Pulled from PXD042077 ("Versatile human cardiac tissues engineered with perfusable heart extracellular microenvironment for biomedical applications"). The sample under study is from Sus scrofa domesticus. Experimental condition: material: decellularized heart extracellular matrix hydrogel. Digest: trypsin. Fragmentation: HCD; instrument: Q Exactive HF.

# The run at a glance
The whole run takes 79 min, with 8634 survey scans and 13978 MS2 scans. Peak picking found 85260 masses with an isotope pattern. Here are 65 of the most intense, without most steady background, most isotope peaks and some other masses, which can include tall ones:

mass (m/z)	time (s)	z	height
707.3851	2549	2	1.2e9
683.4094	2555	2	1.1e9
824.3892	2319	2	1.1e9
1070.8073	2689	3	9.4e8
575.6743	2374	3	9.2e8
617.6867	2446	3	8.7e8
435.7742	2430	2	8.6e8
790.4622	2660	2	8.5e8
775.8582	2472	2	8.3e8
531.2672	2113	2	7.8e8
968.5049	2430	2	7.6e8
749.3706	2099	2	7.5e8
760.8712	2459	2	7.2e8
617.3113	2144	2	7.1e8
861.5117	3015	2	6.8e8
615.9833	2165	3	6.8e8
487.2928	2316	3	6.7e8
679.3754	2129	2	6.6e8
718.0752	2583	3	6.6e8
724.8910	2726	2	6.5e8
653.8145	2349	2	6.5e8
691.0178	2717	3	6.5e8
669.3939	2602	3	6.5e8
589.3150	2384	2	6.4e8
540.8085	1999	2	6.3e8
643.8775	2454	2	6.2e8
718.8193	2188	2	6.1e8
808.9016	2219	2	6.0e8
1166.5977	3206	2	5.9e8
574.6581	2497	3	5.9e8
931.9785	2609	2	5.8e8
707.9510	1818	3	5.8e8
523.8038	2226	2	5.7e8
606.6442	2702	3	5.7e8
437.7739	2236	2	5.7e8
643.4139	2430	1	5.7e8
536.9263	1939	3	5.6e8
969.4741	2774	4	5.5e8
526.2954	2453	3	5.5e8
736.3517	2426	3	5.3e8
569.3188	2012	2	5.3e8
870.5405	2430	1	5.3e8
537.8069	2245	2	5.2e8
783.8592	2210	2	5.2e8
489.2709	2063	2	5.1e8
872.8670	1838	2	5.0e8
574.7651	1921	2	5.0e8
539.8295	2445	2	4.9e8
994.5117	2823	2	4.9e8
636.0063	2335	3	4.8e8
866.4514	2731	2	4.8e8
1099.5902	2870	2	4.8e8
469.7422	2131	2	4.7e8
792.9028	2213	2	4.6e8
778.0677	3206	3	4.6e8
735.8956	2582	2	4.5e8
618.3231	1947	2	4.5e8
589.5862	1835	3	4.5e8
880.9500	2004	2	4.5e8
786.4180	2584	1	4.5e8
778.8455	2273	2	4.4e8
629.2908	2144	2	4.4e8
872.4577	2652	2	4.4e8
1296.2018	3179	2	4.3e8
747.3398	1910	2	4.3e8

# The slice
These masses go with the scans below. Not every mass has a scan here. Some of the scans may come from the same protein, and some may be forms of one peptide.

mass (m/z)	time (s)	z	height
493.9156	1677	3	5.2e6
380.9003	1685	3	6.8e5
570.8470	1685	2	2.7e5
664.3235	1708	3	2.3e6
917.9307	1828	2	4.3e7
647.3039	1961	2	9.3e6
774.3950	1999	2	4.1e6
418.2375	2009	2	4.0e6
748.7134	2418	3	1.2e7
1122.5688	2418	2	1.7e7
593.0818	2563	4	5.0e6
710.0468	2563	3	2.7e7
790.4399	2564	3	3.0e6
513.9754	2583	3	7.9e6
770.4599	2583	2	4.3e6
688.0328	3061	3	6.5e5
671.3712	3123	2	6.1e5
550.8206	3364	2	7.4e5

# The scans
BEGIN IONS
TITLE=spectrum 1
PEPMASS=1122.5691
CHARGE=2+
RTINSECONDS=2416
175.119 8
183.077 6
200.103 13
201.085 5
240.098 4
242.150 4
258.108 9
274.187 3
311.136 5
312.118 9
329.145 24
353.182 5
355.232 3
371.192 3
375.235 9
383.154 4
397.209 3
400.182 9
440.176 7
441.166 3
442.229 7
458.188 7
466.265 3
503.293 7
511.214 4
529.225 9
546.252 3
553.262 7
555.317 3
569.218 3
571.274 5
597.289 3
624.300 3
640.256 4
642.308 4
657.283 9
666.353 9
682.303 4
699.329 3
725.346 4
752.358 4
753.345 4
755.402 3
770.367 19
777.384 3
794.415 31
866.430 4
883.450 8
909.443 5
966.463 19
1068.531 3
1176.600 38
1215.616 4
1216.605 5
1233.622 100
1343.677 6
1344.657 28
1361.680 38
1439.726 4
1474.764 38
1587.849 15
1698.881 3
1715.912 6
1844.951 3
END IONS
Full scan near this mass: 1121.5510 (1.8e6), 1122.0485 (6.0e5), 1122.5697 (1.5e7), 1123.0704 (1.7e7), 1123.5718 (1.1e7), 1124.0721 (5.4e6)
Top candidate: AQEAEQLLQGPLGDQYQTVR (prob. 99%)
Identified fragments:
y1: 175.119
b2-NH3: 183.077
b2: 200.103
internal EA: 201.085
internal QE-H2O: 240.098
internal QL: 242.150
internal QE: 258.108
y2: 274.187
b3-H2O: 311.136
b3-NH3: 312.118
b3: 329.145
internal EQL-H2O: 353.182
internal QLL: 355.232
internal EQL: 371.192
y3: 375.235
b4-NH3: 383.154
b4: 400.182
internal AEQL: 442.229
internal QEAE: 458.188
y4: 503.293
b5-H2O: 511.214
b5: 529.225
b6-NH3: 640.256
b6: 657.283
y5: 666.353
b7-H2O: 752.358
b7-NH3: 753.345
b7: 770.367
y6-NH3: 777.384
y6: 794.415
b8-NH3: 866.430
b8: 883.450
y7: 909.443
y8: 966.463
b10: 1068.531
y10: 1176.600
y11-H2O: 1215.616
y11-NH3: 1216.605
y11: 1233.622
y12-H2O: 1343.677
y12-NH3: 1344.657
y12: 1361.680
y13: 1474.764
y14: 1587.849
y15-NH3: 1698.881
y15: 1715.912
y16: 1844.951

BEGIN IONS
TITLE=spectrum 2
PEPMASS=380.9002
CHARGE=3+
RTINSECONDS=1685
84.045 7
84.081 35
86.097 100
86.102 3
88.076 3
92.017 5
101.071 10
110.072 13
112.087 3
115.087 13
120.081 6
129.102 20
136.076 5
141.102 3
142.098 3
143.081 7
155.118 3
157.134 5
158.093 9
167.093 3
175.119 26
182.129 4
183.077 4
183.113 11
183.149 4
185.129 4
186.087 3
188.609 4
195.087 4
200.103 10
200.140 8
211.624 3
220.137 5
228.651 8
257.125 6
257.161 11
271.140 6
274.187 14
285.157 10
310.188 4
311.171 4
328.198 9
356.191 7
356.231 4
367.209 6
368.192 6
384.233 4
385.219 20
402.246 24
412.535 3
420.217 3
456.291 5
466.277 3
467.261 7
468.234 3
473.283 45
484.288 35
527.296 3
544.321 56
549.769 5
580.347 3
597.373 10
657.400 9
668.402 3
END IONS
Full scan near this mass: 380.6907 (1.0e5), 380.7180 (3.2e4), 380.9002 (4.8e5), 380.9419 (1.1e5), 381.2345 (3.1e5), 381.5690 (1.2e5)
Top candidate: KAQGVLAAQVR (prob. 99%)
Identified fragments:
imm Q-NH3: 84.045
imm K-NH3: 84.081
imm L/I: 86.097
imm Q: 101.071
imm R-NH3: 112.087
internal AA-CO: 115.087
internal AA: 143.081
internal LA-CO: 157.134
y1-NH3: 158.093
y1: 175.119
b2-H2O: 182.129
b2-NH3: 183.113
internal LA: 185.129
internal QG: 186.087
internal AQ: 200.103
b2: 200.140
internal AQG: 257.125
y2-NH3: 257.161
internal AAQ: 271.140
y2: 274.187
internal QGV: 285.157
b3-H2O: 310.188
b3-NH3: 311.171
b3: 328.198
internal AQGV: 356.191
b4-H2O: 367.209
b4-NH3: 368.192
y3-H2O: 384.233
b4: 385.219
y3: 402.246
a5: 456.291
b5-H2O: 466.277
b5-NH3: 467.261
y4: 473.283
b5: 484.288
y5-NH3: 527.296
y5: 544.321
b6-NH3: 580.347
b6: 597.373
y6: 657.400

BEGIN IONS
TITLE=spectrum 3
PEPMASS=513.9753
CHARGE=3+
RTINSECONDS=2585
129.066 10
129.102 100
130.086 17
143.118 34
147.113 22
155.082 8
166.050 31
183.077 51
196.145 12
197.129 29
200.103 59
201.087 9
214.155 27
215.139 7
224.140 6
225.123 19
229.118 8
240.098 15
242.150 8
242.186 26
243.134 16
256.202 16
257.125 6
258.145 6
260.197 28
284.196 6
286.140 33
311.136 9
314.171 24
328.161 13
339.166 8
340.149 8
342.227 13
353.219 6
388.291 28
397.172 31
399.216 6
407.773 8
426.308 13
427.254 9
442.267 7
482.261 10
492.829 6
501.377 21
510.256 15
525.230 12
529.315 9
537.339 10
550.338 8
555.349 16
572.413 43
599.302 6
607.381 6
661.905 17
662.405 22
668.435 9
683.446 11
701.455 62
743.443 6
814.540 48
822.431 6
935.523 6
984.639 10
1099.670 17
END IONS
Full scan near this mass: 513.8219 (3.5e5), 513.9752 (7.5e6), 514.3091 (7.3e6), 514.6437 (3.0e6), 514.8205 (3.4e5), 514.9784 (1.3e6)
Top candidate: AQQLDGLLEALKLK (prob. 99%)
Identified fragments:
y1-H2O: 129.102
y1-NH3: 130.086
y1: 147.113
b2-NH3: 183.077
b2: 200.103
internal EA: 201.087
internal QL-CO: 214.155
internal LE-CO: 215.139
internal LE-H2O: 225.123
internal LD: 229.118
internal QL: 242.150
y2-H2O: 242.186
internal LE: 243.134
internal QQ: 257.125
y2: 260.197
internal GLL: 284.196
internal LDG: 286.140
b3-NH3: 311.136
internal LEA: 314.171
b3: 328.161
y6-H2O 2+: 342.227
y3: 388.291
y7 2+: 407.773
internal ALKL: 426.308
internal LLEA: 427.254
internal EALK: 442.267
y9 2+: 492.829
y4: 501.377
y10 2+: 550.338
y5: 572.413
y12-H2O 2+: 661.905
y12-H2O 2+ iso1: 662.405
y6-H2O: 683.446
y6: 701.455
y7: 814.540
b8-NH3: 822.431
y9: 984.639
y10: 1099.670

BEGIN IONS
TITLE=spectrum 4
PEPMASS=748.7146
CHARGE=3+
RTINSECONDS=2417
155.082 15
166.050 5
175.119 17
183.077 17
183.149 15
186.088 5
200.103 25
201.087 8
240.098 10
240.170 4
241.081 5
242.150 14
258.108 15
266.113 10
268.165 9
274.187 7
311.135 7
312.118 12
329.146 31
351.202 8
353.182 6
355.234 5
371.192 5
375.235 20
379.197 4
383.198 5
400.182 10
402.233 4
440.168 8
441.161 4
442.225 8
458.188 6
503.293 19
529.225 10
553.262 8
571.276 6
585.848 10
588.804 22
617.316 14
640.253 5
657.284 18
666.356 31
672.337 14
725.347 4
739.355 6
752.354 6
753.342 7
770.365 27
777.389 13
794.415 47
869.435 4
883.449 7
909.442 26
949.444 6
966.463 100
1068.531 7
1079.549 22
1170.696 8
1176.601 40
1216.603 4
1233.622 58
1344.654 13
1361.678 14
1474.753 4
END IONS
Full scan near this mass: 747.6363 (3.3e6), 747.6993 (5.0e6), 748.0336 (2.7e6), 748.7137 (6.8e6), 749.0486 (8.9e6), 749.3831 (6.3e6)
The same neutral mass as scan 1, in a different charge state and at about the same time. Recurring here: scan 1's y5, y6, y7, y8, y10, y11, y12 and y13.
Top candidate: AQEAEQLLQGPLGDQYQTVR (prob. 99%)
Identified fragments:
internal GP: 155.082
y1: 175.119
b2-NH3: 183.077
internal QG: 186.088
b2: 200.103
internal EA: 201.087
internal QE-H2O: 240.098
internal QL: 242.150
internal QE: 258.108
internal GPL: 268.165
y2: 274.187
b3-H2O: 311.135
b3-NH3: 312.118
b3: 329.146
internal EQL-H2O: 353.182
internal QLL: 355.234
internal EQL: 371.192
y3: 375.235
b4: 400.182
internal QEAE: 458.188
y4: 503.293
b5: 529.225
y10 2+: 588.804
y11 2+: 617.316
b6-NH3: 640.253
b6: 657.284
y5: 666.356
y12-H2O 2+: 672.337
b7-H2O: 752.354
b7-NH3: 753.342
b7: 770.365
y6-NH3: 777.389
y6: 794.415
b8: 883.449
y7: 909.442
y8-NH3: 949.444
y8: 966.463
b10: 1068.531
y9: 1079.549
y10: 1176.601
y11-NH3: 1216.603
y11: 1233.622
y12-NH3: 1344.654
y12: 1361.678
y13: 1474.753

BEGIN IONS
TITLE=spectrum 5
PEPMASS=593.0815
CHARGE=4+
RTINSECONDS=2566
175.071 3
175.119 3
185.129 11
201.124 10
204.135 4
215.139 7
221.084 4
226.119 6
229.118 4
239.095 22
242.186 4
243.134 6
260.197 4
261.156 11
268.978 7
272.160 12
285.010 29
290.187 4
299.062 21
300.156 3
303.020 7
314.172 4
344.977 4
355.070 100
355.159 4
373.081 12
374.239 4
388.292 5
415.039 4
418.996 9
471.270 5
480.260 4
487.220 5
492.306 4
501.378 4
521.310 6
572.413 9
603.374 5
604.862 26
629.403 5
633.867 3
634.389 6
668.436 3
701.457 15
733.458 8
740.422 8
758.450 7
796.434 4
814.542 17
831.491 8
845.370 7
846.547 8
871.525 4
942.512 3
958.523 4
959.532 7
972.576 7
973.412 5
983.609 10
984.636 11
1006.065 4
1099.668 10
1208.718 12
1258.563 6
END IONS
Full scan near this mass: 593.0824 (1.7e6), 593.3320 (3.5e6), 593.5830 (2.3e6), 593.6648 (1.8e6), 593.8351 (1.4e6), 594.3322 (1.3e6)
Compared with scan 3, this peptide measures about 829.39 Da heavier. Shared peaks include scan 3's y2, y3, y4, y5, y6, y7 and y10.
Top candidate: ALSSADERAQQLDGLLEALKLK (prob. 99%)
Identified fragments:
b2: 185.129
y2-H2O: 242.186
y2: 260.197
b3: 272.160
y3: 388.292
y4: 501.378
y5: 572.413
y6: 701.457
y7: 814.542
y18 2+: 1006.065
y10: 1099.668

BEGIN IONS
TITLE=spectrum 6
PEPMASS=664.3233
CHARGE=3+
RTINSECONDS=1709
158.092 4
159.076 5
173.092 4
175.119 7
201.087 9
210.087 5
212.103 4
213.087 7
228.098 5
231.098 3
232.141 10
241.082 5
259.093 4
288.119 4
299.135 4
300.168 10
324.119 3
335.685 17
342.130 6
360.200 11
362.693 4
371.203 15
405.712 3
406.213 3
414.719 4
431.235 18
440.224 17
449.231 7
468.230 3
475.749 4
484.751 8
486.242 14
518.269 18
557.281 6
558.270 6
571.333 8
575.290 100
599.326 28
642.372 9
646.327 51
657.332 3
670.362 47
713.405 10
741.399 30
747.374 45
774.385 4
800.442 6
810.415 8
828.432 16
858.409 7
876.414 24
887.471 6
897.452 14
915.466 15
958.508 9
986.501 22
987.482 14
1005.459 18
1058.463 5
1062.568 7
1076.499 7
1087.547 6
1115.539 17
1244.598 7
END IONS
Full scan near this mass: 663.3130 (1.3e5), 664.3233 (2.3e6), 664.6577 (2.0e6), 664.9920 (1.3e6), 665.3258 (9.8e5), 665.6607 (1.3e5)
Top candidate: RAGNSLAASSAEETAGSAQGR (prob. 99%)
Identified fragments:
y1-NH3: 158.092
internal AS: 159.076
internal TA: 173.092
y1: 175.119
internal AE: 201.087
internal ET-H2O: 213.087
internal ET: 231.098
y2: 232.141
internal EE-H2O: 241.082
internal EE: 259.093
internal SAE: 288.119
b6 2+: 300.168
b7 2+: 335.685
y3: 360.200
b8-NH3 2+: 362.693
b8 2+: 371.203
b9-H2O 2+: 405.712
b9 2+: 414.719
y4: 431.235
b10-H2O 2+: 449.231
b5-H2O: 468.230
b11-H2O 2+: 484.751
b5: 486.242
y5: 518.269
y6-H2O: 557.281
b12 2+: 558.270
a6: 571.333
y6: 575.290
b6: 599.326
a7: 642.372
y7: 646.327
b7: 670.362
a8: 713.405
b8: 741.399
y8: 747.374
a9: 800.442
b9-H2O: 810.415
b9: 828.432
y9-H2O: 858.409
y9: 876.414
a10: 887.471
b10-H2O: 897.452
b10: 915.466
a11: 958.508
b11: 986.501
y10: 1005.459
y11: 1076.499
a12: 1087.547
b12: 1115.539
b13: 1244.598

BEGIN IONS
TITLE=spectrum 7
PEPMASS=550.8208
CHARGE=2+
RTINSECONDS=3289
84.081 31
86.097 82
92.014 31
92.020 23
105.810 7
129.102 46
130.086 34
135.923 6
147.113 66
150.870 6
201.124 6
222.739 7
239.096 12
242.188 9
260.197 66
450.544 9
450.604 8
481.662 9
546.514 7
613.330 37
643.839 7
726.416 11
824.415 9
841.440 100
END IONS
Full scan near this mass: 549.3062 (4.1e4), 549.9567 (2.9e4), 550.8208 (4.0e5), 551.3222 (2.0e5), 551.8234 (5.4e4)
Top candidate: not identified

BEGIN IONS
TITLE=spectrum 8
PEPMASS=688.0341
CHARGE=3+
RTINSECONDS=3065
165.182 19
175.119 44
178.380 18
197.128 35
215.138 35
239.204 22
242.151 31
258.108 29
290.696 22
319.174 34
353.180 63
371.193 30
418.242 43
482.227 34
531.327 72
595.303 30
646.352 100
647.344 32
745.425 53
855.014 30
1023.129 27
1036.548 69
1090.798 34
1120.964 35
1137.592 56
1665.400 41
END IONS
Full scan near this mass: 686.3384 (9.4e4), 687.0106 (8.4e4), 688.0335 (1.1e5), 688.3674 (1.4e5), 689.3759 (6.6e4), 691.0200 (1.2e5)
Top candidate: EIQEIQALTGSFVDLVSGR (prob. 99%)
Identified fragments:
y1: 175.119
a2: 215.138
internal IQ: 242.151
internal QE: 258.108
y3: 319.174
b3-H2O: 353.180
b3: 371.193
y4: 418.242
b4-H2O: 482.227
y5: 531.327
b5-H2O: 595.303
y6: 646.352
y7: 745.425
y10: 1036.548
y11: 1137.592

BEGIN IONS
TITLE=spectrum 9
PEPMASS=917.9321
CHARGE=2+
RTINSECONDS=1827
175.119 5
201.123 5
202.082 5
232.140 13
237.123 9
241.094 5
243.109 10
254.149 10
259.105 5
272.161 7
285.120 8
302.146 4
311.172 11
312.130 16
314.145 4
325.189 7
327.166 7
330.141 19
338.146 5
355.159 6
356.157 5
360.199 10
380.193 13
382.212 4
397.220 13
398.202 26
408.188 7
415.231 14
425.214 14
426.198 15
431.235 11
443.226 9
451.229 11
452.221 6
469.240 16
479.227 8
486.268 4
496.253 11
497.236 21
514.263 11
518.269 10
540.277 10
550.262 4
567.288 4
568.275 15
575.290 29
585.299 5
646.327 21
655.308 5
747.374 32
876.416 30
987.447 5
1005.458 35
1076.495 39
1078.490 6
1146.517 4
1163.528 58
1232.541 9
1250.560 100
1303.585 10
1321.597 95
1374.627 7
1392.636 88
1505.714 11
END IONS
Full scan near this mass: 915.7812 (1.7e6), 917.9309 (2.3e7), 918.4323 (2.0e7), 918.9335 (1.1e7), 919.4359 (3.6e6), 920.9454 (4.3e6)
Compared with scan 6, this peptide measures about 156.10 Da lighter. Shared peaks include scan 6's y4, y5, y6, y7, y8, y9, y10 and y11. Shifted by that mass: scan 6's b5 to 330.141 (b4 here), b6 to 443.226 (b5 here), b7 to 514.263 (b6 here), b8 to 585.299 (b7 here).
Top candidate: AGNSLAASSAEETAGSAQGR (prob. 99%)
Identified fragments:
y1: 175.119
internal SL: 201.123
internal NS: 202.082
y2: 232.140
internal GNS-H2O: 241.094
b3: 243.109
internal SLA-H2O: 254.149
internal GNS: 259.105
internal SLA: 272.161
a4: 302.146
b4-H2O: 312.130
b4: 330.141
y3: 360.199
a5: 415.231
b5-H2O: 425.214
b5-NH3: 426.198
y4: 431.235
b5: 443.226
a6: 486.268
b6-H2O: 496.253
b6-NH3: 497.236
b6: 514.263
y5: 518.269
b7-H2O: 567.288
b7-NH3: 568.275
y6: 575.290
b7: 585.299
y7: 646.327
b8-NH3: 655.308
y8: 747.374
y9: 876.416
y10-H2O: 987.447
y10: 1005.458
y11: 1076.495
y12: 1163.528
y13-H2O: 1232.541
y13: 1250.560
y14-H2O: 1303.585
y14: 1321.597
y15-H2O: 1374.627
y15: 1392.636
y16: 1505.714

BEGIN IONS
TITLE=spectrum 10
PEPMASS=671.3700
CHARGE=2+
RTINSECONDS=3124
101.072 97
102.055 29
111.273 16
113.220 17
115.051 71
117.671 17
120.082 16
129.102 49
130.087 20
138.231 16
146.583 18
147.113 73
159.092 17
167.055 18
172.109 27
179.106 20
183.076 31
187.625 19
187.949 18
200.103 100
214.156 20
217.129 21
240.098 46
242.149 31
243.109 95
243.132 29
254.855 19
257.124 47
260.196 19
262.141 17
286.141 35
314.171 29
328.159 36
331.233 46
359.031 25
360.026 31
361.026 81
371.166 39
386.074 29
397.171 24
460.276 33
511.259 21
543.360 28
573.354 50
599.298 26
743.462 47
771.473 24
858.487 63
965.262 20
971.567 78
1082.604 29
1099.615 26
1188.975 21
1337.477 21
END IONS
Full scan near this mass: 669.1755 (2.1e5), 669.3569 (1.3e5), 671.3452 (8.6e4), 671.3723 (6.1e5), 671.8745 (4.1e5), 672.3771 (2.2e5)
Top candidate: (+43.01)-AQQLDGLLEALK (prob. 90%)
Identified fragments:
imm Q: 101.072
imm E: 102.055
b1: 115.051
y1-H2O: 129.102
y1-NH3: 130.087
y1: 147.113
b2: 243.109
y2: 260.196
internal LDG: 286.141
internal LEA: 314.171
y3: 331.233
b3: 371.166
y4: 460.276
y5: 573.354
y7: 743.462
y8: 858.487
y9: 971.567
y10-NH3: 1082.604
y10: 1099.615

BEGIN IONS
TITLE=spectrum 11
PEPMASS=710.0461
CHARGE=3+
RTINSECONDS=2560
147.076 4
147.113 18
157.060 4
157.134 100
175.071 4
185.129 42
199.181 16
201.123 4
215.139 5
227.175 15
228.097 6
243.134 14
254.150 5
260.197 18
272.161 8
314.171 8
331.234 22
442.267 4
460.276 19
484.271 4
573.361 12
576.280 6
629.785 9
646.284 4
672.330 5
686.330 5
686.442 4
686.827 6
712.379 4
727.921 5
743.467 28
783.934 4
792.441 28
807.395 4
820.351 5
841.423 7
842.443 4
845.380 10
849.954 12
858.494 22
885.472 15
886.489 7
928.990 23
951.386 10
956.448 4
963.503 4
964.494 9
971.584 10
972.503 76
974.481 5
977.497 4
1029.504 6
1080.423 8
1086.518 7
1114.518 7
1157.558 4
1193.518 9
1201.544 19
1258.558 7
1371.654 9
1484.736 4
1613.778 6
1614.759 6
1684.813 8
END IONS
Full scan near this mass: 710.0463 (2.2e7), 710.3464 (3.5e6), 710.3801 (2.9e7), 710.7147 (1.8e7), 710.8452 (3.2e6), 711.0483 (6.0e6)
Compared with scan 5, this peptide measures about 241.18 Da lighter. Shared peaks include that scan's b2, b3 and y2. Shifted by that mass: that scan's y3 to 147.113 (y1 here), y5 to 331.234 (y3 here), y6 to 460.276 (y4 here), y7 to 573.361 (y5 here), y10 to 858.494 (y8 here).
Top candidate: ALSSADERAQQLDGLLEALK (prob. 99%)
Identified fragments:
internal SS-CO: 147.076
y1: 147.113
internal SS-H2O: 157.060
a2: 157.134
internal SS: 175.071
b2: 185.129
internal LS: 201.123
internal LE-CO: 215.139
internal LE: 243.134
b3-H2O: 254.150
y2: 260.197
b3: 272.161
internal LEA: 314.171
y3: 331.234
y4-H2O: 442.267
y4: 460.276
y5: 573.361
y6: 686.442
y13 2+: 727.921
y7: 743.467
y14-NH3 2+: 783.934
y14 2+: 792.441
y15 2+: 849.954
y8: 858.494
y16 2+: 885.472
y17 2+: 928.990
y18-H2O 2+: 963.503
y9: 971.584
y18 2+: 972.503
b10: 1029.504
b11: 1157.558
Likely co-fragmented peptide: LLIEMEDWEGGK/2 at m/z 710.35, with b2 227.175, y5 576.280, y7 820.351, y8 951.386, y10 1193.518

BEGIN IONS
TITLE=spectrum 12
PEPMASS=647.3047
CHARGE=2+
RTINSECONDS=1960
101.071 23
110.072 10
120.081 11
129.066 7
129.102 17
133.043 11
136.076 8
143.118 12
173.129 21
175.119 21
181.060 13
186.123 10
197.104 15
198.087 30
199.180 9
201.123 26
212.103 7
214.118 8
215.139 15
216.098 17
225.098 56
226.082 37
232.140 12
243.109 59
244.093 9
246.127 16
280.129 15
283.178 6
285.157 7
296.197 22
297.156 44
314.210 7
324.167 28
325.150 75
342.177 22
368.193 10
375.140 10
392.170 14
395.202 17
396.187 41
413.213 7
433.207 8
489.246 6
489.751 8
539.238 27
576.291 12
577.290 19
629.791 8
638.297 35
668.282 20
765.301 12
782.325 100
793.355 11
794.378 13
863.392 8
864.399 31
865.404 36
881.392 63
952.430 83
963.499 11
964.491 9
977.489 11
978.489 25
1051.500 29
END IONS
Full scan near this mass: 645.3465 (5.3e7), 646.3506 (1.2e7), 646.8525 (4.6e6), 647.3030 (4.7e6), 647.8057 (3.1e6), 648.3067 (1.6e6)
Top candidate: QNVAVNEFC(+57.02)GR (prob. 99%)
Identified fragments:
a1: 101.071
imm F: 120.081
imm C(cam): 133.043
y1: 175.119
internal NV-CO: 186.123
internal NV: 214.118
internal NE-CO: 216.098
b2-H2O: 225.098
b2-NH3: 226.082
y2: 232.140
b2: 243.109
internal NE: 244.093
internal NVA: 285.157
b3-H2O: 324.167
b3-NH3: 325.150
b3: 342.177
y3-NH3: 375.140
y3: 392.170
b4-H2O: 395.202
b4-NH3: 396.187
b4: 413.213
y4: 539.238
prec-H2O 2+: 638.297
y5: 668.282
y6-NH3: 765.301
y6: 782.325
y7: 881.392
y8: 952.430
y9: 1051.500

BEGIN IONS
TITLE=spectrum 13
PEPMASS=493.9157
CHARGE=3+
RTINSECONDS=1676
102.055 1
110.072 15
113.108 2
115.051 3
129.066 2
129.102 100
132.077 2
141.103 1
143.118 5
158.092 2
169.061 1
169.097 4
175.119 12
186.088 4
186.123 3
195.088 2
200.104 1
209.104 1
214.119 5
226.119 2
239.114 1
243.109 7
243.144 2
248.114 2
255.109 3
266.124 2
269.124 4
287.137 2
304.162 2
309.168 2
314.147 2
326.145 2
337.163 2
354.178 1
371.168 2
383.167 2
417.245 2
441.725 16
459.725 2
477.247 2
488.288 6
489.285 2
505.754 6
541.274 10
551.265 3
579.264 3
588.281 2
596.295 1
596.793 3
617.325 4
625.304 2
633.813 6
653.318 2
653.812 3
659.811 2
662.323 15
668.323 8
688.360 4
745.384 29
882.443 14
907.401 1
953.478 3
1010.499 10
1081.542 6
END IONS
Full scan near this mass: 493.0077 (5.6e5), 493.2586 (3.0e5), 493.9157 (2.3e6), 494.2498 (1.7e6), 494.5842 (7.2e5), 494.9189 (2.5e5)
Top candidate: (+57.02)-VGGQAGAHGAEALER (prob. 70%)
Identified fragments:
imm E: 102.055
imm H: 110.072
internal GG: 115.051
internal AG: 129.066
a1: 129.102
y1-NH3: 158.092
y1: 175.119
internal GQ: 186.088
a2: 186.123
internal HG: 195.088
internal QA: 200.104
internal AH: 209.104
b2: 214.119
internal GGQ: 243.109
a3: 243.144
internal GAH: 266.124
y2-NH3: 287.137
y2: 304.162
y5 2+: 309.168
internal GGQA: 314.147
internal AGAH: 337.163
y3: 417.245
y8 2+: 441.725
y9 2+: 477.247
y4: 488.288
y10 2+: 505.754
y11 2+: 541.274
y12-H2O 2+: 596.295
y12-NH3 2+: 596.793
y5: 617.325
y13-NH3 2+: 625.304
y13 2+: 633.813
b14 2+: 653.318
y14-NH3 2+: 653.812
y14 2+: 662.323
y6: 688.360
y7: 745.384
y8: 882.443
y9: 953.478
y10: 1010.499
y11: 1081.542

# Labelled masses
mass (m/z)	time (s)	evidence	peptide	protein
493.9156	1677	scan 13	(+57.02)-VGGQAGAHGAEALER (uncertain)	HBA (or a close relative), if the peptide is right
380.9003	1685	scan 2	KAQGVLAAQVR	Laminin subunit beta 2 (A0A8D1VWC1)
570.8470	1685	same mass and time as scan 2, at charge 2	KAQGVLAAQVR	Laminin subunit beta 2 (A0A8D1VWC1)
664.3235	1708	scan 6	RAGNSLAASSAEETAGSAQGR	Laminin subunit beta 2 (A0A8D1VWC1)
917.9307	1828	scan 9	AGNSLAASSAEETAGSAQGR	Laminin subunit beta 2 (A0A8D1VWC1)
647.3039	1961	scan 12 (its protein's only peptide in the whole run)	QNVAVNEFC(+57.02)GR	Zyxin (A0A4X1V078) (rests on one peptide)
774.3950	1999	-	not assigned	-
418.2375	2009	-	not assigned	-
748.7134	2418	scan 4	AQEAEQLLQGPLGDQYQTVR	Laminin subunit beta 2 (A0A8D1VWC1)
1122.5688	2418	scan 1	AQEAEQLLQGPLGDQYQTVR	Laminin subunit beta 2 (A0A8D1VWC1)
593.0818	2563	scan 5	ALSSADERAQQLDGLLEALKLK	Laminin subunit beta 2 (A0A8D1VWC1)
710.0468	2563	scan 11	ALSSADERAQQLDGLLEALK	Laminin subunit beta 2 (A0A8D1VWC1)
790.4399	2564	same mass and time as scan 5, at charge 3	ALSSADERAQQLDGLLEALKLK	Laminin subunit beta 2 (A0A8D1VWC1)
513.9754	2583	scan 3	AQQLDGLLEALKLK	Laminin subunit beta 2 (A0A8D1VWC1)
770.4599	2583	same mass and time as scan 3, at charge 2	AQQLDGLLEALKLK	Laminin subunit beta 2 (A0A8D1VWC1)
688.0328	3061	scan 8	EIQEIQALTGSFVDLVSGR	Microtubule-actin cross-linking factor 1 (A0A4X1VUN3)
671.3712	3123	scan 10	(+43.01)-AQQLDGLLEALK	Laminin subunit beta 2 (A0A8D1VWC1)
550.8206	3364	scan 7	not assigned	-

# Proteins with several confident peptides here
- Scans 1, 2, 3, 4, 5, 6, 9, 10 and 11: 8 peptides of Laminin subunit beta 2 (A0A8D1VWC1). These scans cover residues 1735-1797 and 1803-1813 of its 1881 residues.